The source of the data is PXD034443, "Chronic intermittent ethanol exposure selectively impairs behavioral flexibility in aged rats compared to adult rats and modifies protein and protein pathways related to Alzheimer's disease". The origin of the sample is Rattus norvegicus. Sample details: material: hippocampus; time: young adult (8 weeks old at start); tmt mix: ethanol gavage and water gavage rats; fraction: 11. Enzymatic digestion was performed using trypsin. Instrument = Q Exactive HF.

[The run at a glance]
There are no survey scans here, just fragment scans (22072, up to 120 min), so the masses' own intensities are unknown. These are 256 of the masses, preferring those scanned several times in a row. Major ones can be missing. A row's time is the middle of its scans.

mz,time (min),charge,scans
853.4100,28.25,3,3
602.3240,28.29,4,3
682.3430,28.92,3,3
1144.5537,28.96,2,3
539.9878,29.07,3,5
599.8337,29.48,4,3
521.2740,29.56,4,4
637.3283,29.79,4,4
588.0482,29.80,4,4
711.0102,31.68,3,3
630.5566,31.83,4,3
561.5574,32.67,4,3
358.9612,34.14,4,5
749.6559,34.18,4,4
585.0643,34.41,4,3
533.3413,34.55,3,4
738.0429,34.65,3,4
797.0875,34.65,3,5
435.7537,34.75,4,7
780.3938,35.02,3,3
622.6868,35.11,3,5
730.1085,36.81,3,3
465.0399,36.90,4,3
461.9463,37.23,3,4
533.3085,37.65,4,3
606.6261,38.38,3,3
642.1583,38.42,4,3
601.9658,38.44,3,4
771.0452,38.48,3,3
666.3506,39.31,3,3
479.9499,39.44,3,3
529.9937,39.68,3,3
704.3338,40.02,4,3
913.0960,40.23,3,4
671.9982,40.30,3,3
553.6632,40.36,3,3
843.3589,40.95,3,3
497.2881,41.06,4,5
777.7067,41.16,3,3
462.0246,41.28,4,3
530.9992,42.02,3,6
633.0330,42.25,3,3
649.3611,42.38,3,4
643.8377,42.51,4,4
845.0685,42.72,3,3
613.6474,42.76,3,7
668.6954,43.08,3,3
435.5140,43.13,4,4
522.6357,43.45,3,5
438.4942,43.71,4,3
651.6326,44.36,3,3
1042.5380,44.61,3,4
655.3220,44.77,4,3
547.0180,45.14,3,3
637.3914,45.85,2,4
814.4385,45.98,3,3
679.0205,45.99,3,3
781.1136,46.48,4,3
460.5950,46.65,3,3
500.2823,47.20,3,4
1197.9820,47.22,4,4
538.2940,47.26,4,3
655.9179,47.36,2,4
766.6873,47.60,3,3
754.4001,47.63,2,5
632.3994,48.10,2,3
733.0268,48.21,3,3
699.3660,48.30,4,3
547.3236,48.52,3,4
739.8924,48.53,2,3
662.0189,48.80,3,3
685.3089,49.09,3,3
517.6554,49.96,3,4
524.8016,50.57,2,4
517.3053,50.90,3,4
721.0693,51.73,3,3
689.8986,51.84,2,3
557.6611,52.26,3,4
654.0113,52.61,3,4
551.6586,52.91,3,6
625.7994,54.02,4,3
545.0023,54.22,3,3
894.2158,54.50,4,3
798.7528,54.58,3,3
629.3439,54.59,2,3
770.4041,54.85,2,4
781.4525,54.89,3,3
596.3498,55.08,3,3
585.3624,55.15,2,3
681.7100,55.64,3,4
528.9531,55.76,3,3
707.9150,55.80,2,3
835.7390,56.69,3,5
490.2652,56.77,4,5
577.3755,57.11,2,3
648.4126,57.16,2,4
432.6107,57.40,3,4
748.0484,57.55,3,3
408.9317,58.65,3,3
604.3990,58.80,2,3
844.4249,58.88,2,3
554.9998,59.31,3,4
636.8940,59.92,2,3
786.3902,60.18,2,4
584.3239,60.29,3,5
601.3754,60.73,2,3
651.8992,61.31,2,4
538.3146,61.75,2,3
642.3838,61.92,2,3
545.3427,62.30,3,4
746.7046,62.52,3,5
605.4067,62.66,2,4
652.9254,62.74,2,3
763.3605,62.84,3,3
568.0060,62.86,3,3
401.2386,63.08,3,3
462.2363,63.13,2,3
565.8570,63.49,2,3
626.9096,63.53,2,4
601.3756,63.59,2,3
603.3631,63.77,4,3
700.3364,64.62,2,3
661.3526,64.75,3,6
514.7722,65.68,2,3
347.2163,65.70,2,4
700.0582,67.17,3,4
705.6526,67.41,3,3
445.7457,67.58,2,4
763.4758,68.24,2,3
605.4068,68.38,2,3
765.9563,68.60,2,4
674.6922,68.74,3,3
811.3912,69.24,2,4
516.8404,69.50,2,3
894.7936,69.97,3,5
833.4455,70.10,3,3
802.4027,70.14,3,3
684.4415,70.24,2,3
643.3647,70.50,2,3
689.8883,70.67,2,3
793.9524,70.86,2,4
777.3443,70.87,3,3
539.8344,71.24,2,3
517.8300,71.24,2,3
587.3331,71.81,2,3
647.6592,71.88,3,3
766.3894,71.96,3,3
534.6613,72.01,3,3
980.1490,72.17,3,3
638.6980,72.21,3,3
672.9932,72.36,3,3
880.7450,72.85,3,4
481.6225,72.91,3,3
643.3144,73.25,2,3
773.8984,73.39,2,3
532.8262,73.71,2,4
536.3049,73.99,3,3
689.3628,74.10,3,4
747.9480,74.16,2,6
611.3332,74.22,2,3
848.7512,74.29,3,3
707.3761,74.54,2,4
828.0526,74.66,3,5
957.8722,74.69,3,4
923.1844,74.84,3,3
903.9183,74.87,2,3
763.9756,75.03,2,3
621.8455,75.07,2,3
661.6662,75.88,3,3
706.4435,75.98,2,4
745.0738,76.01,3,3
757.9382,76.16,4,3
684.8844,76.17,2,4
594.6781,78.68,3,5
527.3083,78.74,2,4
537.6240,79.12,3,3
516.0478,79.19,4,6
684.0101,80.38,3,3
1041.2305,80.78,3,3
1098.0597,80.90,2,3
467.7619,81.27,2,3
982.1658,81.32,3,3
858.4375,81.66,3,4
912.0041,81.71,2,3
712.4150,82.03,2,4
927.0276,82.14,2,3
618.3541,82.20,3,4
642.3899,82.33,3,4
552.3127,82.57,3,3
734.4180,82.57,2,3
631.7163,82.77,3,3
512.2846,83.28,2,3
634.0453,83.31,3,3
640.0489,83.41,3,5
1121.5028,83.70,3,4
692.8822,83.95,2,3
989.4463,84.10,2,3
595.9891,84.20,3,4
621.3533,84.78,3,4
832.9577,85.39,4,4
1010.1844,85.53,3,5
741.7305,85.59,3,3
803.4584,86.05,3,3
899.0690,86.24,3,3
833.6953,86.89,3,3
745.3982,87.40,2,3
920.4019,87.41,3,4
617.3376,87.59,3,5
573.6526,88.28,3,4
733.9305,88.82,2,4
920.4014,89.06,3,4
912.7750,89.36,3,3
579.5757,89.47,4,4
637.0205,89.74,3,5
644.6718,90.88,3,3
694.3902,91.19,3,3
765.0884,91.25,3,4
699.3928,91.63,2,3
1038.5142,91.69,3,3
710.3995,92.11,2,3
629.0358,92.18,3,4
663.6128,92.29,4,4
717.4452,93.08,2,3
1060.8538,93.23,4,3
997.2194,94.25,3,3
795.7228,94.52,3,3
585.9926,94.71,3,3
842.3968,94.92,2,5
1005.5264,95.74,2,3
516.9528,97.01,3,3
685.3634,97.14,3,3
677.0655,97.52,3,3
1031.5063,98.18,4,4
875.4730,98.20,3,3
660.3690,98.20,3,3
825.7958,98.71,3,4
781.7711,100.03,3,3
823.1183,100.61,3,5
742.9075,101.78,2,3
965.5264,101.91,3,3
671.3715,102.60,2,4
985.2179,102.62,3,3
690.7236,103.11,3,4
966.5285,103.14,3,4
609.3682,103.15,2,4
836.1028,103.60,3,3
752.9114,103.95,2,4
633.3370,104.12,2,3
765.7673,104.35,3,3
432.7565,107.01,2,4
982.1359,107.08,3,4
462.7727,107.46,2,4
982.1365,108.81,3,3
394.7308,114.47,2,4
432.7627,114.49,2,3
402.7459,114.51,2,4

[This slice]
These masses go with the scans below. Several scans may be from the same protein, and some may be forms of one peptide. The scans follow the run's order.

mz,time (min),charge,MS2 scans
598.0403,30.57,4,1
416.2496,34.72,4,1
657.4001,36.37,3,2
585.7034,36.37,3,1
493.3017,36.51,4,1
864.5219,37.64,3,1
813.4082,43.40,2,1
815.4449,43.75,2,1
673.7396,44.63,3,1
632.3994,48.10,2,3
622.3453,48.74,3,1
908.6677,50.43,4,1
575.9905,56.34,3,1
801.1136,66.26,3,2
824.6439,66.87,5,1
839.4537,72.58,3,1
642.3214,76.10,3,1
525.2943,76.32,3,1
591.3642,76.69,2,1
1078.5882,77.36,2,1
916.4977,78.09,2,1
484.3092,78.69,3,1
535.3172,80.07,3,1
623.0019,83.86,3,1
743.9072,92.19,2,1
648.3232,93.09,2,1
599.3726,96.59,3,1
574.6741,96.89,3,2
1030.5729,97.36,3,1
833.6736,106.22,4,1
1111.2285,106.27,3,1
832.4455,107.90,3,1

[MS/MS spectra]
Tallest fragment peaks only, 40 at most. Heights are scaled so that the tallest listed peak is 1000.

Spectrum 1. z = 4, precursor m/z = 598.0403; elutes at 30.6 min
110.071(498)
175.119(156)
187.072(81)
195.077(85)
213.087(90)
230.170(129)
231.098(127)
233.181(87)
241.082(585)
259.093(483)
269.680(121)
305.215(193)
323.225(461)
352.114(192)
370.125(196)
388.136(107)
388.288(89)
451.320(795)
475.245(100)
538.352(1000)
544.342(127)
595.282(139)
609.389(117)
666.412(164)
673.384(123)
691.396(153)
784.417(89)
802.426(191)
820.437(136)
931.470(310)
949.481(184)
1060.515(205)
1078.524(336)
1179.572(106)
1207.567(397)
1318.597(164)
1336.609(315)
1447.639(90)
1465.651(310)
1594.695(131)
Fragment ions: 187.072 is int EG | 231.098 is int EE-CO | 241.082 is int EE-H2O | 259.093 is int EE | 269.680 is y2^2 | 305.215 is intact tag | 370.125 is int EEE-H2O | 388.136 is int EEE | 451.320 is y1 | 475.245 is b5^2 | 538.352 is y2 | 544.342 is b2-H2O | 595.282 is b7-H2O^2 | 609.389 is y3 | 666.412 is y4 | 673.384 is b3-H2O | 691.396 is b3 | 802.426 is b4-H2O | 820.437 is b4 | 931.470 is b5-H2O | 949.481 is b5 | 1060.515 is b6-H2O | 1078.524 is b6 | 1179.572 is a7 | 1207.567 is b7 | 1318.597 is b8-H2O | 1336.609 is b8 | 1447.639 is b9-H2O | 1465.651 is b9 | 1594.695 is b10
Likeliest peptide: (+304.21)-KEEEEEEEEEEGASK(+304.21)
Est. probability: 0.80
Also possible: K(+304.21)EEEEEEEEEEGASK(+304.21), probability 0.10; EK(+304.21)EEEEEEEEEGASK(+304.21), probability 0.05
Source protein: Alpha-internexin (Ina, P23565)

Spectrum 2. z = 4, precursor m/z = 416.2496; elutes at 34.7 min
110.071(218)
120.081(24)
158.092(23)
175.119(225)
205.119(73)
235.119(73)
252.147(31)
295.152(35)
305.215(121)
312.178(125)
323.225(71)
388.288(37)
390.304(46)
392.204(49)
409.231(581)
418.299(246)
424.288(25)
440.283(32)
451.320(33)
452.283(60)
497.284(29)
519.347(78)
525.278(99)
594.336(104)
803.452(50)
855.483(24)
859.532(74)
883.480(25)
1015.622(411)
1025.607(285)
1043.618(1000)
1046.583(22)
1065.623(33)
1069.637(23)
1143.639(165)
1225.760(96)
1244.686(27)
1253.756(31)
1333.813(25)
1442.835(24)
Fragment ions: 110.071 is H immonium | 158.092 is y1-NH3 | 175.119 is y1 | 205.119 is y3^2 | 235.119 is int PH | 295.152 is y2-NH3 | 305.215 is intact tag | 312.178 is y2 | 390.304 is a1 | 392.204 is y3-NH3 | 409.231 is y3 | 418.299 is b1 | 519.347 is b2 | 525.278 is int PSRPS | 803.452 is y7 | 859.532 is b5 | 1015.622 is a7 | 1025.607 is b7-H2O | 1043.618 is b7 | 1046.583 is y9 | 1143.639 is y10 | 1225.760 is a9 | 1244.686 is y11 | 1253.756 is b9
Likeliest peptide: (+304.21)-LTPSRPSPLPHR
Est. probability: 0.99
Also possible: none in contention
Source protein: KH domain-containing, RNA-binding, signal transduction-associated protein 1 (Khdrbs1, Q91V33)

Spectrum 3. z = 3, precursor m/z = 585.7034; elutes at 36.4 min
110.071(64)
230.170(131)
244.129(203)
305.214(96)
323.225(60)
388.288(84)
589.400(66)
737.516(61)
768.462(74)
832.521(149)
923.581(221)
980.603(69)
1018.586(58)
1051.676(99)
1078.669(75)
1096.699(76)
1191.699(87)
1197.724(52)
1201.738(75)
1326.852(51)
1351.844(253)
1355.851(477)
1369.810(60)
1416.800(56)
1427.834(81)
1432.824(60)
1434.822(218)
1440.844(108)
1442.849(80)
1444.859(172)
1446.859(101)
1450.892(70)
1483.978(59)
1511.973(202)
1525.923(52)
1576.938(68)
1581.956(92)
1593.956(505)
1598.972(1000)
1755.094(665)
Fragment ions: 244.129 is y2 | 305.214 is intact tag | 737.516 is b1 | 832.521 is y5 | 923.581 is b3 | 980.603 is b4 | 1018.586 is y7 | 1483.978 is a6 | 1511.973 is b6 | 1755.094 is parent
Likeliest peptide: (+304.21)-K(+304.21)ADGVK(+304.21)PQ
Est. probability: 0.95
Also possible: none in contention
Source protein: Calcium/calmodulin-dependent protein kinase type II subunit beta (Camk2b, P08413)

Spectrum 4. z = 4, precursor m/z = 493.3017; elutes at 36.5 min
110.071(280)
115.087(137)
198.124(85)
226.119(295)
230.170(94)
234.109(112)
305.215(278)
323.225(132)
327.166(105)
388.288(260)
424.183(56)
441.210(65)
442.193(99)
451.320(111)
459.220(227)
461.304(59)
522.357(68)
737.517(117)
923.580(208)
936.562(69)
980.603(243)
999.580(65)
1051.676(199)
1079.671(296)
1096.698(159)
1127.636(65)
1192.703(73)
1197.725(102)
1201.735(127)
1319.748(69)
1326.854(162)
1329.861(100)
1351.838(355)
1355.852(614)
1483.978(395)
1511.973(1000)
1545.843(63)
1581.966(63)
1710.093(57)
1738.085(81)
Relative to scan 3, this peptide measures about 215.09 Da heavier. Recurring here: scan 3's b1, b3, b4 and b6. Moved by the same mass: scan 3's y2 to 459.220 (y4 here).
Fragment ions: 234.109 is y2 | 305.215 is intact tag | 327.166 is int PQT | 441.210 is y4-H2O | 442.193 is y4-NH3 | 459.220 is y4 | 737.517 is b1 | 923.580 is b3 | 980.603 is b4 | 1051.676 is a5 | 1079.671 is b5 | 1483.978 is a6 | 1511.973 is b6
Likeliest peptide: (+304.21)-K(+304.21)ADGVK(+304.21)PQTN
Est. probability: 0.99
Also possible: none in contention
Source protein: Calcium/calmodulin-dependent protein kinase type II subunit beta (Camk2b, P08413)

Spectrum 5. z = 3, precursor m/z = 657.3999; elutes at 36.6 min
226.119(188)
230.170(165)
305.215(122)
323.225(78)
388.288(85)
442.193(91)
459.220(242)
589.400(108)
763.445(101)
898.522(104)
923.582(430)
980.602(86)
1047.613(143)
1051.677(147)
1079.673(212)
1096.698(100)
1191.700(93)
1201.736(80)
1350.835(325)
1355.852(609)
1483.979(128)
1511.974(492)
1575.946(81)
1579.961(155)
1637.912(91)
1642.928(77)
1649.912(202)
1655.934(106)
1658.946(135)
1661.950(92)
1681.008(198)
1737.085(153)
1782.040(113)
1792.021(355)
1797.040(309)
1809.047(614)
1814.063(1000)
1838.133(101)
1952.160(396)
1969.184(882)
The same neutral mass as scan 4, in a different charge state and at about the same time. Shared peaks include scan 4's b3, b4, b5, b6 and y4.
Fragment ions: 305.215 is intact tag | 442.193 is y4-NH3 | 459.220 is y4 | 589.400 is int GVK(+304.21) | 923.582 is b3 | 980.602 is b4 | 1047.613 is y7 | 1051.677 is a5 | 1079.673 is b5 | 1483.979 is a6 | 1511.974 is b6 | 1737.085 is b8 | 1838.133 is b9
Likeliest peptide: (+304.21)-K(+304.21)ADGVK(+304.21)PQTN
Est. probability: 0.99
Also possible: none in contention
Source protein: Calcium/calmodulin-dependent protein kinase type II subunit beta (Camk2b, P08413)

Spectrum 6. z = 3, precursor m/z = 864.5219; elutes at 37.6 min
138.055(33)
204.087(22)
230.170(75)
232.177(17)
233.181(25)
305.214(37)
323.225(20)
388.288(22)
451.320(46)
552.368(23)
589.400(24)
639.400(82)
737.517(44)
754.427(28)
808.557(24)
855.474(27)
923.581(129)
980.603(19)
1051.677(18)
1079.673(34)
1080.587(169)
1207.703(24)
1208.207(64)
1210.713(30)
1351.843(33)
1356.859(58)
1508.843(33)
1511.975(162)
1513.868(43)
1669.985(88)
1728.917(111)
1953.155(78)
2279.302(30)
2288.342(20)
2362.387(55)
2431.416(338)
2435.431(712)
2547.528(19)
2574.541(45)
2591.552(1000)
Relative to scan 5, the neutral mass is about 621.37 Da heavier. The peaks in common include scan 5's b3, b4, b5 and b6. Shifted by that mass: that scan's y4 to 1080.587 (y7 here).
Fragment ions: 305.214 is intact tag | 451.320 is y1 | 552.368 is y2 | 589.400 is int GVK(+304.21) | 639.400 is y3 | 737.517 is b1 | 754.427 is y4 | 808.557 is b2 | 855.474 is y5 | 923.581 is b3 | 980.603 is b4 | 1051.677 is a5 | 1079.673 is b5 | 1080.587 is y7 | 1511.975 is b6 | 1953.155 is b10 | 2591.552 is parent
Likeliest peptide: (+304.21)-K(+304.21)ADGVK(+304.21)PQTN(+0.98)STK(+304.21)
Est. probability: 0.99
Also possible: none in contention
Source protein: Calcium/calmodulin-dependent protein kinase type II subunit beta (Camk2b, P08413)

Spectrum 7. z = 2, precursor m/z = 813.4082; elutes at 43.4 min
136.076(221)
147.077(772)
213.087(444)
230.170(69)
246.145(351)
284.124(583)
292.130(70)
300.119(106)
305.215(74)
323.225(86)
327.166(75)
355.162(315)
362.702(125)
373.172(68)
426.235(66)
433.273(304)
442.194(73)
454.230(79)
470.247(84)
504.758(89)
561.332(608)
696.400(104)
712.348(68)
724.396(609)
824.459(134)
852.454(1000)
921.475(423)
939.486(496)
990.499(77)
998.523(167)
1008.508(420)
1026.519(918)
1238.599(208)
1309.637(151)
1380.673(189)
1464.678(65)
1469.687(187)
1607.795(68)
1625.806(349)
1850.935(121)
Fragment ions: 136.076 is Y immonium | 147.077 is y1 | 213.087 is int PD | 246.145 is y2 | 284.124 is int PDA | 292.130 is int QY | 300.119 is int SPD | 305.215 is intact tag | 355.162 is int PDAA | 433.273 is b1 | 454.230 is int PDAAV | 561.332 is b2 | 696.400 is a3 | 724.396 is b3 | 824.459 is a4 | 852.454 is b4 | 921.475 is b5-H2O | 939.486 is b5 | 998.523 is a6 | 1008.508 is b6-H2O | 1026.519 is b6 | 1238.599 is b8 | 1309.637 is b9 | 1380.673 is b10 | 1625.806 is parent
Likeliest peptide: (+304.21)-QQYQSSPDAAVQ
Est. probability: 0.99
Also possible: none in contention
Source protein: 3-phosphoinositide-dependent protein kinase 1 (Pdpk1, O55173)

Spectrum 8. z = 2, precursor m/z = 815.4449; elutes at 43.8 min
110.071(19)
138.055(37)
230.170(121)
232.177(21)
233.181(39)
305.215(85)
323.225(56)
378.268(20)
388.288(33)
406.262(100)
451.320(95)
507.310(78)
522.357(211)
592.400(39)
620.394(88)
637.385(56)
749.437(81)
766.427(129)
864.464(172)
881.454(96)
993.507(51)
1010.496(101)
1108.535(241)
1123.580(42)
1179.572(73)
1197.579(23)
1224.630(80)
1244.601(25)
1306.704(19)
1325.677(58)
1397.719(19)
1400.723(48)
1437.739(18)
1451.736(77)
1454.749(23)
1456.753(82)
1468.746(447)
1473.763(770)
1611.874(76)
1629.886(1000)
Fragment ions: 305.215 is intact tag | 378.268 is a1 | 406.262 is b1 | 451.320 is y1 | 507.310 is b2 | 522.357 is y2 | 592.400 is a3 | 620.394 is b3 | 637.385 is y3 | 749.437 is b4 | 766.427 is y4 | 864.464 is b5 | 881.454 is y5 | 993.507 is b6 | 1010.496 is y6 | 1108.535 is b7 | 1123.580 is y7 | 1179.572 is b8 | 1224.630 is y8 | 1629.886 is parent
Likeliest peptide: (+304.21)-TTIEDEDAK(+304.21)
Est. probability: 0.99
Also possible: none in contention
Source protein: Calcium/calmodulin-dependent protein kinase type II subunit beta (Camk2b, P08413)

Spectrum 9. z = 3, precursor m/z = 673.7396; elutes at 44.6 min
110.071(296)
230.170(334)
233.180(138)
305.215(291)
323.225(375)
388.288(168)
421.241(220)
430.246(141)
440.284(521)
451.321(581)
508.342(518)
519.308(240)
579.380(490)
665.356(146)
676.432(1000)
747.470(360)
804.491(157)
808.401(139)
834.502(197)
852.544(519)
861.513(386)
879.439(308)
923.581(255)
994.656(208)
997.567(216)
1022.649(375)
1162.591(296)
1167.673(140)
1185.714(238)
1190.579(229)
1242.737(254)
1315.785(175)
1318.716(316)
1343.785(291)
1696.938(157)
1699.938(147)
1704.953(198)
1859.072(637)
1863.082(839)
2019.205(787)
Fragment ions: 305.215 is intact tag | 451.321 is y1 | 579.380 is y2 | 676.432 is y3 | 834.502 is y5 | 852.544 is b2 | 923.581 is b3 | 994.656 is a4 | 997.567 is y6 | 1022.649 is b4 | 1167.673 is y8 | 1185.714 is b5 | 1242.737 is b6 | 1315.785 is a7 | 1343.785 is b7 | 2019.205 is parent
Likeliest peptide: (+304.21)-K(+304.21)DAVYGTPQK(+304.21)
Est. probability: 0.99
Also possible: none in contention
Source protein: Choline transporter-like protein (Slc44a2, A0A8I6G961)

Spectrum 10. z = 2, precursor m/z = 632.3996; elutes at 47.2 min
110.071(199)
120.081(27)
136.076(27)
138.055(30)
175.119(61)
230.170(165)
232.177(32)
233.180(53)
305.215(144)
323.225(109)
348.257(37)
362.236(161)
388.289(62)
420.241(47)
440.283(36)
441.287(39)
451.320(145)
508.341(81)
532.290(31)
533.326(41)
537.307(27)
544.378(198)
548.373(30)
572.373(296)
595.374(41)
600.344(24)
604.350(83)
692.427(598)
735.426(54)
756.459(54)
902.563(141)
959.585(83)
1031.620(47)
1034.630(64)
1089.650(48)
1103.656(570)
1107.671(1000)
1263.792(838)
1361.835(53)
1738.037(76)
Fragment ions: 305.215 is intact tag | 362.236 is b1 | 451.320 is y1 | 508.341 is y2 | 544.378 is a3 | 572.373 is b3 | 595.374 is y3 | 692.427 is y4 | 756.459 is b5 | 902.563 is y6 | 1263.792 is parent
Likeliest peptide: (+304.21)-GPLPSGK(+304.21)
Est. probability: 0.99
Also possible: none in contention
Source protein: ubiquitinyl hydrolase 1 (Usp31, D3ZU27)

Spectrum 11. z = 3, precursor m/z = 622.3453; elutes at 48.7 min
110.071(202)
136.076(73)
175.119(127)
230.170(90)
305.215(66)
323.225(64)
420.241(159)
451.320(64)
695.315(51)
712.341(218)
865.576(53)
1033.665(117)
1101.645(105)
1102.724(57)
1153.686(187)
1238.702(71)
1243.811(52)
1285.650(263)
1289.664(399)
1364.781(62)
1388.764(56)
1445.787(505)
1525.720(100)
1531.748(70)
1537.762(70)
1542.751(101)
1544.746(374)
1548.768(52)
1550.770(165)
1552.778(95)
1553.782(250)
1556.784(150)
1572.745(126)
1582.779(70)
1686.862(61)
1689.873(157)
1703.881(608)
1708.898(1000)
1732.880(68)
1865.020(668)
Fragment ions: 136.076 is Y immonium | 175.119 is y1 | 305.215 is intact tag | 420.241 is b1 | 695.315 is y5-NH3 | 712.341 is y5 | 1153.686 is b5 | 1364.781 is b7 | 1388.764 is y8 | 1445.787 is y9 | 1865.020 is parent
Likeliest peptide: (+304.21)-N(+0.98)GPFK(+304.21)PNYYR
Est. probability: 0.99
Also possible: none in contention
Source protein: S-adenosylhomocysteine hydrolase-like protein 1 (Ahcyl1, B5DFN2)

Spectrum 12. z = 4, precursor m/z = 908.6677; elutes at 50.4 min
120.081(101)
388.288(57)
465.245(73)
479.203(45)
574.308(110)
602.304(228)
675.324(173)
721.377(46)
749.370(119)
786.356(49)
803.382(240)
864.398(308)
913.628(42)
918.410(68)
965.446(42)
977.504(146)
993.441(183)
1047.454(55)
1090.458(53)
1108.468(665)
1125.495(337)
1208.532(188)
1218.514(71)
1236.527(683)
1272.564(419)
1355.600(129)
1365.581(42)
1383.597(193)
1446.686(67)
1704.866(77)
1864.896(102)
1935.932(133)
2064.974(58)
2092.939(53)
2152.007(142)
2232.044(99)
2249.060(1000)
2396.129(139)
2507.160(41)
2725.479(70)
Fragment ions: 120.081 is F immonium | 465.245 is b1 | 479.203 is y4 | 574.308 is a2 | 602.304 is b2 | 675.324 is y6 | 721.377 is a3 | 749.370 is b3 | 786.356 is y7-NH3 | 803.382 is y7 | 864.398 is b4 | 918.410 is y8 | 965.446 is a5 | 977.504 is int PSEAC(+57.02)K(+304.21) | 993.441 is b5 | 1047.454 is y9 | 1090.458 is b6-H2O | 1108.468 is b6 | 1208.532 is a7 | 1218.514 is b7-H2O | 1236.527 is b7 | 1272.564 is y11 | 1355.600 is a8 | 1365.581 is b8-H2O | 1383.597 is b8 | 1704.866 is y12 | 1864.896 is y13 | 1935.932 is y14 | 2064.974 is y15 | 2152.007 is y16 | 2232.044 is y17-NH3 | 2249.060 is y17 | 2396.129 is y18 | 2507.160 is y19-NH3
Likeliest peptide: (+304.21)-C(+57.02)HFDEDQFPSEAC(+57.02)K(+304.21)PQEDQPVC(+57.02)SGR
Est. probability: 0.99
Also possible: none in contention
Source protein: Integrin beta (Itgb8, A0ABK0L719)

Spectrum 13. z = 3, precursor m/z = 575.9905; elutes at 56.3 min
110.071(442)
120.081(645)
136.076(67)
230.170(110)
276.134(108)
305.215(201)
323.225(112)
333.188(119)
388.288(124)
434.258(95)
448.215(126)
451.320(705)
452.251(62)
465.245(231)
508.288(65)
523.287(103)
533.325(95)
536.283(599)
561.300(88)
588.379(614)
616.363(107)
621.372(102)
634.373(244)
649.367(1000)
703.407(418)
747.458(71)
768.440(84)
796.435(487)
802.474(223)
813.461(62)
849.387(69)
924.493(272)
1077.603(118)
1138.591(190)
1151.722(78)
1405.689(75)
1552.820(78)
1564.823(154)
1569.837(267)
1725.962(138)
Fragment ions: 110.071 is H immonium | 120.081 is F immonium | 276.134 is int FQ | 305.215 is intact tag | 451.320 is y1 | 465.245 is b1 | 508.288 is a2 | 536.283 is b2 | 588.379 is y2 | 621.372 is a3 | 649.367 is b3 | 703.407 is y3 | 768.440 is a4 | 796.435 is b4 | 802.474 is y4 | 924.493 is b5 | 1077.603 is y6 | 1138.591 is b7 | 1725.962 is parent
Likeliest peptide: (+304.21)-C(+57.02)ALFQVDHK(+304.21)
Est. probability: 0.99
Also possible: none in contention
Source protein: cAMP and cAMP-inhibited cGMP 3',5'-cyclic phosphodiesterase 10A (Pde10a, Q9QYJ6)
Probable second peptide in the scan: (+304.21)-EVTIEC(+57.02)QIDGTR, 3+, precursor 575.63. Ions: 333.188 is y3 | 448.215 is y4 | 533.325 is b2 | 561.300 is y5 | 634.373 is b3 | 747.458 is b4 | 849.387 is y7

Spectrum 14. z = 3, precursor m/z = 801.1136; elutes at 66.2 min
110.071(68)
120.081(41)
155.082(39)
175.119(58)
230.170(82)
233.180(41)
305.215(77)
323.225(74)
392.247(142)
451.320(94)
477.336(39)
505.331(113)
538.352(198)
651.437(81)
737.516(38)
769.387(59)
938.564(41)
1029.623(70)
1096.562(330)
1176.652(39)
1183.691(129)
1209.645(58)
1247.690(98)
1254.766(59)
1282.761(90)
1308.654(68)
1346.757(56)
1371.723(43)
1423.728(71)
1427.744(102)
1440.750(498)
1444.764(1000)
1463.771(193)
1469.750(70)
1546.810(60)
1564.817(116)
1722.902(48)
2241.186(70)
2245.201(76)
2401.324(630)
Fragment ions: 305.215 is intact tag | 451.320 is y1 | 538.352 is y2 | 651.437 is y3 | 737.516 is b1 | 938.564 is y5 | 1029.623 is b3 | 1463.771 is b7 | 1546.810 is b8-H2O | 1564.817 is b8 | 2401.324 is parent
Likeliest peptide: (+304.21)-K(+304.21)YEMTSDTWISK(+304.21)
Est. probability: 0.99
Also possible: none in contention
Source protein: Inactive dipeptidyl peptidase 10 (Dpp10, Q6Q629)

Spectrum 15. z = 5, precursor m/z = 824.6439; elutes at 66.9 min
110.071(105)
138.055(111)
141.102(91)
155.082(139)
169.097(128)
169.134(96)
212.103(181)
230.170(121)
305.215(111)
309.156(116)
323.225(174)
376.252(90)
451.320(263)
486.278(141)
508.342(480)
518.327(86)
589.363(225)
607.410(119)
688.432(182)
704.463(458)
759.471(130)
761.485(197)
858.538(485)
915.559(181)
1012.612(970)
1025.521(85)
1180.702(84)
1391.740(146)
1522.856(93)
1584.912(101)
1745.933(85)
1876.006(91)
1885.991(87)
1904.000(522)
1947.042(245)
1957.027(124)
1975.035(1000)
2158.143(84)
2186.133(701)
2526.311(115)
Fragment ions: 141.102 is int AP-CO | 155.082 is int PG | 169.097 is int AP | 212.103 is int PN | 305.215 is intact tag | 309.156 is int PNP | 376.252 is b1 | 451.320 is y1 | 508.342 is y2 | 518.327 is b3 | 589.363 is b4 | 607.410 is y3 | 688.432 is b5 | 704.463 is y4 | 759.471 is b6 | 761.485 is y5 | 858.538 is y6 | 915.559 is y7 | 1012.612 is y8 | 1180.702 is y10 | 1391.740 is b12 | 1522.856 is y14 | 1745.933 is b16 | 1876.006 is a18 | 1885.991 is b18-H2O | 1904.000 is b18 | 1947.042 is a19 | 1957.027 is b19-H2O | 1975.035 is b19 | 2158.143 is a21 | 2186.133 is b21 | 2526.311 is b25
Likeliest peptide: (+304.21)-AAAAVASAASC(+57.02)RPLGSGTAPNPTAAAPASSPAPGPGPVGK(+304.21)
Est. probability: 0.99
Also possible: none in contention
Source protein: Striatin 4 (Strn4, A0A8I6AK86)

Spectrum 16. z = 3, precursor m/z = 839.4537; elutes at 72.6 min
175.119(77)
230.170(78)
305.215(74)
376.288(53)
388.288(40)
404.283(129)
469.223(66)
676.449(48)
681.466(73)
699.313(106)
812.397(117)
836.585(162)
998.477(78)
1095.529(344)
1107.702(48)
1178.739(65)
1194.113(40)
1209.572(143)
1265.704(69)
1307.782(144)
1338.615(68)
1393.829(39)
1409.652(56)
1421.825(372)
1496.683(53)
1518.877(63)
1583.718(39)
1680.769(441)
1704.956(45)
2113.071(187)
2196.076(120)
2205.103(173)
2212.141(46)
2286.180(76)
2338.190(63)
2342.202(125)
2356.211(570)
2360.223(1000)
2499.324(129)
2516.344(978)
Fragment ions: 175.119 is y1 | 305.215 is intact tag | 376.288 is a1 | 404.283 is b1 | 469.223 is y3 | 699.313 is y5 | 812.397 is y6 | 836.585 is b2 | 998.477 is y7 | 1095.529 is y8 | 1107.702 is b5 | 1178.739 is b6 | 1209.572 is y9 | 1307.782 is b7 | 1338.615 is y10 | 1393.829 is a8 | 1409.652 is y11 | 1421.825 is b8 | 1496.683 is y12 | 1518.877 is b9 | 1583.718 is y13 | 1680.769 is y14 | 1704.956 is b10 | 2113.071 is y15 | 2516.344 is parent
Likeliest peptide: (+304.21)-VK(+304.21)PSSAENPWLTEYMR
Est. probability: 0.99
Also possible: none in contention
Source protein: Centriole, cilia and spindle-associated protein (Ccsap, A0ABK0LGN9)

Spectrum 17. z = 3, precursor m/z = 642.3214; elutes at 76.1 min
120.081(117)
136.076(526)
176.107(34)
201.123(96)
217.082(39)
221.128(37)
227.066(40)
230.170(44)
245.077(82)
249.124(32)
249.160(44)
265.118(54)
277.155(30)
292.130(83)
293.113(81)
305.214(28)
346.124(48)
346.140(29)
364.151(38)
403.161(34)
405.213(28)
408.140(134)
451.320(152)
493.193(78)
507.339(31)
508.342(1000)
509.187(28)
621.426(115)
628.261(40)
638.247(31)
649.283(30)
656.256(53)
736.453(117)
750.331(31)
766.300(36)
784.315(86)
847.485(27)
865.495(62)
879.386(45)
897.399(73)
Fragment ions: 120.081 is F immonium | 136.076 is Y immonium | 217.082 is int TD | 221.128 is a2 | 227.066 is int DE-H2O | 245.077 is int DE | 249.124 is b2 | 249.160 is int LY-CO | 265.118 is int EY-CO | 277.155 is int LY | 292.130 is int YQ | 293.113 is int EY | 305.214 is intact tag | 346.124 is int TDE | 346.140 is b3-H2O | 364.151 is b3 | 405.213 is int YQL | 408.140 is int DEY | 451.320 is y1 | 493.193 is b4 | 508.342 is y2 | 509.187 is int TDEY | 621.426 is y3 | 628.261 is a5 | 638.247 is b5-H2O | 656.256 is b5 | 736.453 is y4 | 766.300 is b6-H2O | 784.315 is b6 | 847.485 is y5-H2O | 865.495 is y5 | 879.386 is b7-H2O | 897.399 is b7
Likeliest peptide: FTDEYQLYEDIGK(+304.21)
Est. probability: 0.99
Also possible: none in contention
Source protein: Calcium/calmodulin-dependent protein kinase type II subunit beta (Camk2b, P08413)

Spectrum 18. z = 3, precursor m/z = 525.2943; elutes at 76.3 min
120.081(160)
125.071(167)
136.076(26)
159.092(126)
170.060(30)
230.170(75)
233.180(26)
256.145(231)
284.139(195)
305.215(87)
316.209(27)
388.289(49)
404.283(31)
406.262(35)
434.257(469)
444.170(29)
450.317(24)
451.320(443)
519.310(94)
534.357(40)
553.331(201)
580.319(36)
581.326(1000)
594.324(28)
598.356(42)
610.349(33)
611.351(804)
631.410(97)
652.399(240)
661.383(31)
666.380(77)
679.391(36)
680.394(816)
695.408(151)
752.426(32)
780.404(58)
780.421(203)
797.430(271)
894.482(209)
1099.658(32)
Fragment ions: 120.081 is F immonium | 159.092 is W immonium | 256.145 is int PW-CO | 284.139 is int PW | 305.215 is intact tag | 406.262 is a1 | 434.257 is b1 | 444.170 is int PWC(+57.02) | 451.320 is y1 | 553.331 is a2 | 581.326 is b2 | 594.324 is y2-NH3 | 611.351 is y2 | 652.399 is a3 | 680.394 is b3 | 780.404 is y3-NH3 | 797.430 is y3 | 894.482 is y4
Likeliest peptide: (+304.21)-EFVPWC(+57.02)K(+304.21)
Est. probability: 0.99
Also possible: none in contention
Source protein: Coenzyme Q-binding protein COQ10 homolog B, mitochondrial (Coq10a, A0A0G2JYY6)

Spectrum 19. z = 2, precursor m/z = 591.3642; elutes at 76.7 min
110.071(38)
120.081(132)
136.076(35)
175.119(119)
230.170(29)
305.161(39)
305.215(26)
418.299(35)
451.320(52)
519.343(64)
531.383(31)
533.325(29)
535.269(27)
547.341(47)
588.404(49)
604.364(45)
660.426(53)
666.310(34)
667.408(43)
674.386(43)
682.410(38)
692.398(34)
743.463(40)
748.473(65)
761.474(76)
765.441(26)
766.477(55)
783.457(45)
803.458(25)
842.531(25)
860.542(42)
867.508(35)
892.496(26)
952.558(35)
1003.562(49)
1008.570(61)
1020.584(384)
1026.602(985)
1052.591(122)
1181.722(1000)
Fragment ions: 120.081 is F immonium | 175.119 is y1 | 305.161 is y2-NH3 | 305.215 is intact tag | 519.343 is a2 | 547.341 is b2 | 660.426 is b3 | 743.463 is b4-H2O | 748.473 is y6 | 761.474 is b4 | 842.531 is b5-H2O | 860.542 is b5 | 1181.722 is parent
Likeliest peptide: (+304.21)-ELITVFR
Est. probability: 0.99
Also possible: none in contention
Source protein: Transient receptor potential cation channel subfamily M member 3 (Trpm3, A0A8I6ALW5)

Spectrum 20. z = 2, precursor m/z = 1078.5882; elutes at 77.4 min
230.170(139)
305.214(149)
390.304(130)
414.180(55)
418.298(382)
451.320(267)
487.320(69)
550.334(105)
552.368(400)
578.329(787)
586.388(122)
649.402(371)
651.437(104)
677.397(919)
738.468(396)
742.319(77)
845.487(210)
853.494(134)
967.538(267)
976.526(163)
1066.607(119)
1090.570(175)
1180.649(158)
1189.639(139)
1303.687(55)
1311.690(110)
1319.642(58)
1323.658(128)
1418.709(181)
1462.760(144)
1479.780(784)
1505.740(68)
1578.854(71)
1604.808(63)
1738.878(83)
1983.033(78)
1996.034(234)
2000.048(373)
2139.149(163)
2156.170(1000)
Fragment ions: 305.214 is intact tag | 390.304 is a1 | 414.180 is int PAMN | 418.298 is b1 | 451.320 is y1 | 550.334 is a2 | 552.368 is y2 | 578.329 is b2 | 649.402 is a3 | 651.437 is y3 | 677.397 is b3 | 738.468 is y4 | 845.487 is b5 | 853.494 is y5 | 967.538 is y6 | 976.526 is b6 | 1066.607 is y7 | 1090.570 is b7 | 1180.649 is y8 | 1189.639 is b8 | 1303.687 is b9 | 1311.690 is y9 | 1418.709 is b10 | 1462.760 is y11-NH3 | 1479.780 is y11 | 1505.740 is b11 | 1578.854 is y12 | 1604.808 is b12 | 1738.878 is y13 | 2156.170 is parent
Likeliest peptide: (+304.21)-LC(+57.02)VPAMNVNDSVTK(+304.21)
Est. probability: 0.99
Also possible: none in contention
Source protein: S-adenosylhomocysteine hydrolase-like protein 1 (Ahcyl1, B5DFN2)

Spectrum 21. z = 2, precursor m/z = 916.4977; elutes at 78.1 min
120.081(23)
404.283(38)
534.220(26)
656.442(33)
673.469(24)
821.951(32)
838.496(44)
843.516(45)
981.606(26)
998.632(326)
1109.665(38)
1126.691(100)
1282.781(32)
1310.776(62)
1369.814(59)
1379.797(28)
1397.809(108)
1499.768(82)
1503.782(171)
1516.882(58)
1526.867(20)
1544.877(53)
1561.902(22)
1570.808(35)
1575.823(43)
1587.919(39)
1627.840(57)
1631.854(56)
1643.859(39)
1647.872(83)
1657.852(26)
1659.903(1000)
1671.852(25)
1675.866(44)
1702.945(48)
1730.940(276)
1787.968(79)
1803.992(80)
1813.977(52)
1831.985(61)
Fragment ions: none
Likeliest peptide: no peptide assigned

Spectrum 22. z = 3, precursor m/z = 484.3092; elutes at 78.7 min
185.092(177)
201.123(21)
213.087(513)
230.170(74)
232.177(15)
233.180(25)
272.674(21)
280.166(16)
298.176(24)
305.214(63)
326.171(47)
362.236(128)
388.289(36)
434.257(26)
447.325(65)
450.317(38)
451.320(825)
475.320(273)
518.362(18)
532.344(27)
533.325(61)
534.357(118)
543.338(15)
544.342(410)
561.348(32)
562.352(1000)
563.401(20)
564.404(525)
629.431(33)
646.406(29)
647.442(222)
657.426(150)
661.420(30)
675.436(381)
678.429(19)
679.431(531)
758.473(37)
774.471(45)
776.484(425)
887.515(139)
Fragment ions: 185.092 is int PD-CO | 201.123 is int LS | 213.087 is int PD | 280.166 is int SLP-H2O | 298.176 is int SLP | 305.214 is intact tag | 326.171 is int LPD | 362.236 is b1 | 447.325 is a2 | 451.320 is y1 | 475.320 is b2 | 534.357 is a3 | 544.342 is b3-H2O | 562.352 is b3 | 564.404 is y2 | 647.442 is a4 | 657.426 is b4-H2O | 661.420 is y3-H2O | 675.436 is b4 | 679.431 is y3 | 758.473 is y4-H2O | 776.484 is y4 | 887.515 is b6
Likeliest peptide: (+304.21)-GLSLPDIK(+304.21)
Est. probability: 0.99
Also possible: none in contention
Source protein: Regulator of G-protein signaling 14 (Rgs14, O08773)

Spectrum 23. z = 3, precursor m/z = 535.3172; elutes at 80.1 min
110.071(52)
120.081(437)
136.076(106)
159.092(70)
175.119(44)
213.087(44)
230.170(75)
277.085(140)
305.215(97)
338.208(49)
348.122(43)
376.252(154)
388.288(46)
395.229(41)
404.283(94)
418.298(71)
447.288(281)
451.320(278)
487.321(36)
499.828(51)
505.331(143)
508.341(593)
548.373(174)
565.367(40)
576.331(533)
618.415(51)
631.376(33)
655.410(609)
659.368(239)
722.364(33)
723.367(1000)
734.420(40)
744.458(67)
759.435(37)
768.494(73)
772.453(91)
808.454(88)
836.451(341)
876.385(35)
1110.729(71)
Fragment ions: 120.081 is F immonium | 277.085 is int EM(+15.99) | 305.215 is intact tag | 348.122 is int AEM(+15.99) | 376.252 is b1 | 447.288 is b2 | 451.320 is y1 | 508.341 is y2 | 576.331 is b3 | 655.410 is y3 | 659.368 is b4-CH4SO | 723.367 is b4 | 768.494 is y4 | 772.453 is b5-CH4SO | 808.454 is a5 | 836.451 is b5
Likeliest peptide: (+304.21)-AAEM(+15.99)LLFGK(+304.21)
Est. probability: 0.99
Also possible: none in contention
Source protein: Enoyl-CoA delta isomerase 2 (Eci2, Q5XIC0)

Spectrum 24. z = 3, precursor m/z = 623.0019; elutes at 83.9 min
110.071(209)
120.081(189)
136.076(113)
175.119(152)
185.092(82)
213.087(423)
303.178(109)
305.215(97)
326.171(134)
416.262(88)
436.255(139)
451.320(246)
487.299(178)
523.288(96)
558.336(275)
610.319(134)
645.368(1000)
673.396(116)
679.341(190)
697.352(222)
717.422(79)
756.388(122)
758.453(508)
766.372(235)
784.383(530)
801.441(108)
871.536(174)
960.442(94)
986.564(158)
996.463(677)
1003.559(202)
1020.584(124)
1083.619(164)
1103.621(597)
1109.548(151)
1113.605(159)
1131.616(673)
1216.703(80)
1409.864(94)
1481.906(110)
Fragment ions: 175.119 is y1 | 185.092 is int SP | 213.087 is int PD | 303.178 is y3 | 305.215 is intact tag | 326.171 is int PDL | 416.262 is y4 | 436.255 is b1 | 487.299 is y5 | 523.288 is b2 | 558.336 is y6 | 610.319 is b3 | 645.368 is y7 | 679.341 is b4-H2O | 697.352 is b4 | 756.388 is a5 | 758.453 is y8 | 766.372 is b5-H2O | 784.383 is b5 | 871.536 is y9 | 986.564 is y10 | 996.463 is b7 | 1083.619 is y11 | 1109.548 is b8
Likeliest peptide: (+304.21)-MSSSSPDLLSAALGAR
Est. probability: 0.99
Also possible: none in contention
Source protein: Mitogen-activated protein kinase kinase kinase 12 (Map3k12, Q63796)

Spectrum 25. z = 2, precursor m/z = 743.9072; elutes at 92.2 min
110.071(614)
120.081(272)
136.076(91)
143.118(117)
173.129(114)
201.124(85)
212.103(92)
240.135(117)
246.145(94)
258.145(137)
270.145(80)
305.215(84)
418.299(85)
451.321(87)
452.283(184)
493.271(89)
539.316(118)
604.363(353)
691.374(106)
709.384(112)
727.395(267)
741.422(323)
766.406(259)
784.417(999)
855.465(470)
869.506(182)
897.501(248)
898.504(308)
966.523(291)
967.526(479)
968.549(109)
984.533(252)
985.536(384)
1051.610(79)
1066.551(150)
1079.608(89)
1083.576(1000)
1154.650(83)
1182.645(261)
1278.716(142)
Fragment ions: 120.081 is F immonium | 240.135 is int SGL-H2O | 246.145 is y2 | 258.145 is int SGL | 305.215 is intact tag | 452.283 is b1 | 539.316 is b2 | 709.384 is b4-H2O | 727.395 is b4 | 766.406 is b5-H2O | 784.417 is b5 | 869.506 is a6 | 897.501 is b6 | 966.523 is b7-H2O | 984.533 is b7 | 1079.608 is b8-H2O
Likeliest peptide: (+304.21)-FSTSGLSISGLN
Est. probability: 0.99
Also possible: none in contention
Source protein: Alpha-internexin (Ina, P23565)

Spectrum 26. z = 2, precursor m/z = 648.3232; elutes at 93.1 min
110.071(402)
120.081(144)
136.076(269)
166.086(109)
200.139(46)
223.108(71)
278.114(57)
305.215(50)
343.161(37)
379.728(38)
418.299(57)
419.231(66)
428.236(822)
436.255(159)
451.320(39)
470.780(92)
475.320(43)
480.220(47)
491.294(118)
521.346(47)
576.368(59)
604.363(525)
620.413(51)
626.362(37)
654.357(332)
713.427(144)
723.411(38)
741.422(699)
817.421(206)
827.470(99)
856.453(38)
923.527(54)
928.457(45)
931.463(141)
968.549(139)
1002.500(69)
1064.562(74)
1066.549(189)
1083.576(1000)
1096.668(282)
Fragment ions: 120.081 is F immonium | 136.076 is Y immonium | 166.086 is y1 | 223.108 is y2 | 305.215 is intact tag | 491.294 is b1 | 626.362 is a2 | 654.357 is b2 | 817.421 is b3 | 931.463 is b4 | 1002.500 is b5
Likeliest peptide: (+304.21)-WYYNAAGF
Est. probability: 0.99
Also possible: none in contention
Source protein: Cytochrome b-c1 complex subunit 7 (Uqcrb, K3W4V0)

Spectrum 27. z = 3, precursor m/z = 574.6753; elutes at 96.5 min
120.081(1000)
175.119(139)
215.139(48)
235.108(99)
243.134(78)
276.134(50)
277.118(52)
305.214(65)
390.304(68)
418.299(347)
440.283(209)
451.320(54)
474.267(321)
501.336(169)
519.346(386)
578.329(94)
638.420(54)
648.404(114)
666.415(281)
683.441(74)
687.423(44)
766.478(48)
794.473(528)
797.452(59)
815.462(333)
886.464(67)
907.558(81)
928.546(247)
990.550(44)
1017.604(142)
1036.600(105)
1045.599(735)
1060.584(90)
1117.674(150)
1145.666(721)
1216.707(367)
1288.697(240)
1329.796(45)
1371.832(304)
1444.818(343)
Fragment ions: 120.081 is F immonium | 175.119 is y1 | 215.139 is int LE-CO | 243.134 is int LE | 276.134 is int FQ | 305.214 is intact tag | 390.304 is a1 | 418.299 is b1 | 474.267 is y4 | 501.336 is b2-H2O | 519.346 is b2 | 638.420 is a3 | 648.404 is b3-H2O | 666.415 is b3 | 766.478 is a4 | 794.473 is b4 | 797.452 is y7-H2O | 815.462 is y7 | 907.558 is b5 | 928.546 is y8 | 1036.600 is b6
Likeliest peptide: (+304.21)-ITFQLELVGLER
Est. probability: 0.99
Also possible: none in contention
Source protein: Regulator of G-protein signaling 14 (Rgs14, O08773)

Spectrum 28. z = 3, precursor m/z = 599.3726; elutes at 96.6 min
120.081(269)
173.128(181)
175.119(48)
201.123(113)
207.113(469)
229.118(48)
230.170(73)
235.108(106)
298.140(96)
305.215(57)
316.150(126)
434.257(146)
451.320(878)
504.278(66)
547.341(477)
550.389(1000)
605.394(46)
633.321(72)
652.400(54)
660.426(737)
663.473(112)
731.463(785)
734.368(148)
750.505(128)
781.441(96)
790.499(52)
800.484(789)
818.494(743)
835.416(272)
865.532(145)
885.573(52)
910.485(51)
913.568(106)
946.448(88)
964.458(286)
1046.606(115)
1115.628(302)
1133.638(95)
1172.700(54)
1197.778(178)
Fragment ions: 173.128 is int SI-CO | 201.123 is int SI | 229.118 is int ID | 298.140 is int SID-H2O | 305.215 is intact tag | 316.150 is int SID | 434.257 is b1 | 451.320 is y1 | 547.341 is b2 | 550.389 is y2 | 660.426 is b3 | 663.473 is y3 | 731.463 is b4 | 750.505 is y4 | 790.499 is a5 | 800.484 is b5-H2O | 818.494 is b5 | 865.532 is y5 | 913.568 is b6-H2O | 1046.606 is b7 | 1115.628 is b8-H2O | 1133.638 is b8
Likeliest peptide: (+304.21)-ELLASIDSLVK(+304.21)
Est. probability: 0.99
Also possible: none in contention
Source protein: Nucleotide exchange factor SIL1 (Sil1, Q6P6S4)

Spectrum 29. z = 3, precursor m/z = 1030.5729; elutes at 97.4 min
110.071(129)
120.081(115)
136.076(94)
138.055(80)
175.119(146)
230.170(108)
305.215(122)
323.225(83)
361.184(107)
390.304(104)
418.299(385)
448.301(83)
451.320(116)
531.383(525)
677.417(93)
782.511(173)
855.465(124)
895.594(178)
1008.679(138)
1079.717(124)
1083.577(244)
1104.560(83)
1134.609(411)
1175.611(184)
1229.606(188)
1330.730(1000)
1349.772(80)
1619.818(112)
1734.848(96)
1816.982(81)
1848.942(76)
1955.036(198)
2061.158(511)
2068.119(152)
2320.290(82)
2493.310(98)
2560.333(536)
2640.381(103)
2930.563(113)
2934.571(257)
Fragment ions: 136.076 is Y immonium | 175.119 is y1 | 305.215 is intact tag | 361.184 is y3 | 390.304 is a1 | 418.299 is b1 | 531.383 is b2 | 782.511 is b5 | 895.594 is b6 | 1008.679 is b7 | 1079.717 is b8 | 1134.609 is y7 | 1330.730 is y9 | 1619.818 is y12 | 1734.848 is y13
Likeliest peptide: (+304.21)-ILPPGLLAYLDSSDPVPEK(+304.21)DADR
Est. probability: 0.99
Also possible: none in contention
Source protein: DnaJ heat shock protein family (Hsp40) member C13 (Dnajc13, A0A8I6AFJ7)

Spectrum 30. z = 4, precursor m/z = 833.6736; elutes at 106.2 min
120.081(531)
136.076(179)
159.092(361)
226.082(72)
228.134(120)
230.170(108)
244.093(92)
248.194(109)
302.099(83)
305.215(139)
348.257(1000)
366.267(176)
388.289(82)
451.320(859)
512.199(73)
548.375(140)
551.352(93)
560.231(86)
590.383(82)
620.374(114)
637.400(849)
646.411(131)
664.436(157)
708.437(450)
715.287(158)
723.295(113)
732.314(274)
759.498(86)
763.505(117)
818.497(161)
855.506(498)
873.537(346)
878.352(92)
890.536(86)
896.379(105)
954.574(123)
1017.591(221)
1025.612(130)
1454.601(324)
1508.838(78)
Fragment ions: 120.081 is F immonium | 136.076 is Y immonium | 159.092 is W immonium | 226.082 is int NE-H2O | 228.134 is int NI | 244.093 is int NE | 305.215 is intact tag | 451.320 is y1 | 620.374 is y2-NH3 | 637.400 is y2 | 708.437 is y3 | 715.287 is b6-NH3 | 732.314 is b6 | 855.506 is y4 | 878.352 is b7-NH3 | 954.574 is y5 | 1025.612 is y6 | 1454.601 is b12
Likeliest peptide: WSAC(+57.02)NIYSTQNEVAAALAEAGVAVFAWK(+304.21)
Est. probability: 0.90
Also possible: none in contention
Source protein: S-adenosylhomocysteine hydrolase-like protein 1 (Ahcyl1, B5DFN2)

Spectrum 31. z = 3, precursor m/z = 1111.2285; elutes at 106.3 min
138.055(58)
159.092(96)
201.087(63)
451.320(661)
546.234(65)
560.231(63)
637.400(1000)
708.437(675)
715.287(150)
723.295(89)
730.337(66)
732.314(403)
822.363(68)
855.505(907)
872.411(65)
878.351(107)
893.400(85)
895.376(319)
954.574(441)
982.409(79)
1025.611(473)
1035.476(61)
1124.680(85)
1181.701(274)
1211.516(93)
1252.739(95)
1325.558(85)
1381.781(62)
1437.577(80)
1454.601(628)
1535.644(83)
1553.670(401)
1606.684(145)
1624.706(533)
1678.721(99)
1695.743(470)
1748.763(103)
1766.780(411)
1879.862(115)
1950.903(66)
Same neutral mass as scan 30, in a different charge state and at about the same time. Shared peaks include that scan's b6, b12, y1, y2, y3, y4, y5 and y6.
Fragment ions: 159.092 is W immonium | 201.087 is int AE | 451.320 is y1 | 637.400 is y2 | 708.437 is y3 | 715.287 is b6-NH3 | 732.314 is b6 | 855.505 is y4 | 878.351 is b7-NH3 | 895.376 is b7 | 954.574 is y5 | 982.409 is b8 | 1025.611 is y6 | 1124.680 is y7 | 1181.701 is y8 | 1211.516 is b10 | 1252.739 is y9 | 1325.558 is b11 | 1381.781 is y10 | 1437.577 is b12-NH3 | 1454.601 is b12 | 1553.670 is b13 | 1606.684 is b14-H2O | 1624.706 is b14 | 1678.721 is b15-NH3 | 1695.743 is b15 | 1748.763 is b16-H2O | 1766.780 is b16 | 1879.862 is b17 | 1950.903 is b18
Likeliest peptide: WSAC(+57.02)NIYSTQNEVAAALAEAGVAVFAWK(+304.21)
Est. probability: 0.99
Also possible: none in contention
Source protein: S-adenosylhomocysteine hydrolase-like protein 1 (Ahcyl1, B5DFN2)

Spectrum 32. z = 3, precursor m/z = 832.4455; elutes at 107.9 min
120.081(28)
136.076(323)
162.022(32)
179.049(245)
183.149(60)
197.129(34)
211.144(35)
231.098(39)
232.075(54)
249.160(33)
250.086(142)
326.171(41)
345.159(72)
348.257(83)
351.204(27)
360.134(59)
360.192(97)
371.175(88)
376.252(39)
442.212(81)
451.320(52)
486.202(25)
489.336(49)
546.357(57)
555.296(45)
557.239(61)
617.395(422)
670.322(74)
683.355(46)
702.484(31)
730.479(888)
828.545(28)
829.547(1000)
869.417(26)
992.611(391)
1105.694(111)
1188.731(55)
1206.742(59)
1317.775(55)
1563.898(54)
Fragment ions: 136.076 is Y immonium | 179.049 is y1 | 183.149 is int PI-CO | 211.144 is int PI | 231.098 is int TE | 232.075 is y2-H2O | 250.086 is y2 | 326.171 is int IDP | 345.159 is int IC(+57.02)A | 348.257 is a1 | 360.134 is y3-H2O | 371.175 is int PIC(+57.02) | 376.252 is b1 | 442.212 is int PIC(+57.02)A | 486.202 is int DPIC(+57.02) | 489.336 is b2 | 546.357 is b3 | 555.296 is int PIC(+57.02)AL | 617.395 is b4 | 683.355 is int PIC(+57.02)ALQ | 702.484 is a5 | 730.479 is b5 | 829.547 is b6 | 992.611 is b7 | 1105.694 is b8 | 1188.731 is b9-H2O | 1206.742 is b9 | 1317.775 is b10-H2O | 1563.898 is b12
Likeliest peptide: (+304.21)-ALGAIVYITEIDPIC(+57.02)ALQAC(+57.02)
Est. probability: 0.99
Also possible: none in contention
Source protein: S-adenosylhomocysteine hydrolase-like protein 1 (Ahcyl1, B5DFN2)

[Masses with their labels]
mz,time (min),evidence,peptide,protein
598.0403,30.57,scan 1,(+304.21)-KEEEEEEEEEEGASK(+304.21) (site uncertain),Ina
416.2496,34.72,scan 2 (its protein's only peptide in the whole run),(+304.21)-LTPSRPSPLPHR,Khdrbs1 (rests on one peptide)
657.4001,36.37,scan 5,(+304.21)-K(+304.21)ADGVK(+304.21)PQTN,Camk2b
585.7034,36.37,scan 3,(+304.21)-K(+304.21)ADGVK(+304.21)PQ,Camk2b
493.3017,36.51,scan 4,(+304.21)-K(+304.21)ADGVK(+304.21)PQTN,Camk2b
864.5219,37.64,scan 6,(+304.21)-K(+304.21)ADGVK(+304.21)PQTN(+0.98)STK(+304.21),Camk2b
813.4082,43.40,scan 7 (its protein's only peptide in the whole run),(+304.21)-QQYQSSPDAAVQ,Pdpk1 (rests on one peptide)
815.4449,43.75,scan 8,(+304.21)-TTIEDEDAK(+304.21),Camk2b
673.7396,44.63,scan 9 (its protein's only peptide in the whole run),(+304.21)-K(+304.21)DAVYGTPQK(+304.21),Slc44a2 (rests on one peptide)
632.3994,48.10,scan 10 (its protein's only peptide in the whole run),(+304.21)-GPLPSGK(+304.21),Usp31 (rests on one peptide)
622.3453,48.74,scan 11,(+304.21)-N(+0.98)GPFK(+304.21)PNYYR,Ahcyl1
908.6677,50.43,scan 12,(+304.21)-C(+57.02)HFDEDQFPSEAC(+57.02)K(+304.21)PQEDQPVC(+57.02)SGR,Itgb8
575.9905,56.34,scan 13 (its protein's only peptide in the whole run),(+304.21)-C(+57.02)ALFQVDHK(+304.21),Pde10a (rests on one peptide)
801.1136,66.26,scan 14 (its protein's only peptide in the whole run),(+304.21)-K(+304.21)YEMTSDTWISK(+304.21),Dpp10 (rests on one peptide)
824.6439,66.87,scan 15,(+304.21)-AAAAVASAASC(+57.02)RPLGSGTAPNPTAAAPASSPAPGPGPVGK(+304.21),Strn4
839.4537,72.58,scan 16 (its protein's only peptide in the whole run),(+304.21)-VK(+304.21)PSSAENPWLTEYMR,Ccsap (rests on one peptide)
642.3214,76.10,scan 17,FTDEYQLYEDIGK(+304.21),Camk2b
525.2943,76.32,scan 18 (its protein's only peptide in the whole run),(+304.21)-EFVPWC(+57.02)K(+304.21),Coq10a (rests on one peptide)
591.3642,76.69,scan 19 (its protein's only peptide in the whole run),(+304.21)-ELITVFR,Trpm3 (rests on one peptide)
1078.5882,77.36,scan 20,(+304.21)-LC(+57.02)VPAMNVNDSVTK(+304.21),Ahcyl1
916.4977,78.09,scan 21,unlabelled,-
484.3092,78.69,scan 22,(+304.21)-GLSLPDIK(+304.21),Rgs14
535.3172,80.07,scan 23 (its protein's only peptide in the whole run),(+304.21)-AAEM(+15.99)LLFGK(+304.21),Eci2 (rests on one peptide)
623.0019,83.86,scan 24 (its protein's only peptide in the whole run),(+304.21)-MSSSSPDLLSAALGAR,Map3k12 (rests on one peptide)
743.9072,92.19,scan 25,(+304.21)-FSTSGLSISGLN,Ina
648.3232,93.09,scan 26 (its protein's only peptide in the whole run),(+304.21)-WYYNAAGF,Uqcrb (rests on one peptide)
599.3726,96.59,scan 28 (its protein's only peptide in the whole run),(+304.21)-ELLASIDSLVK(+304.21),Sil1 (rests on one peptide)
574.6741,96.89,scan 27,(+304.21)-ITFQLELVGLER,Rgs14
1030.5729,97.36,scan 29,(+304.21)-ILPPGLLAYLDSSDPVPEK(+304.21)DADR,Dnajc13
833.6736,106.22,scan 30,WSAC(+57.02)NIYSTQNEVAAALAEAGVAVFAWK(+304.21),Ahcyl1
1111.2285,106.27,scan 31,WSAC(+57.02)NIYSTQNEVAAALAEAGVAVFAWK(+304.21),Ahcyl1
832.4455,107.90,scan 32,(+304.21)-ALGAIVYITEIDPIC(+57.02)ALQAC(+57.02),Ahcyl1

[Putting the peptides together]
- Scans 1 and 25: 2 peptides of Alpha-internexin (Ina, P23565). These scans cover residues 407-418 and 448-462 of its 505 residues.
- Scans 3, 4, 5, 6, 8 and 17: 5 peptides of Calcium/calmodulin-dependent protein kinase type II subunit beta (Camk2b, P08413). These scans cover residues 10-22, 348-360 and 400-408 of its 542 residues.
- Scans 11, 20, 30, 31 and 32: 4 peptides of S-adenosylhomocysteine hydrolase-like protein 1 (Ahcyl1, B5DFN2). These scans cover residues 127-154, 224-237, 285-304 and 473-482 of its 483 residues.
- Scans 22 and 27: 2 peptides of Regulator of G-protein signaling 14 (Rgs14, O08773). These scans cover residues 334-341 and 372-383 of its 544 residues.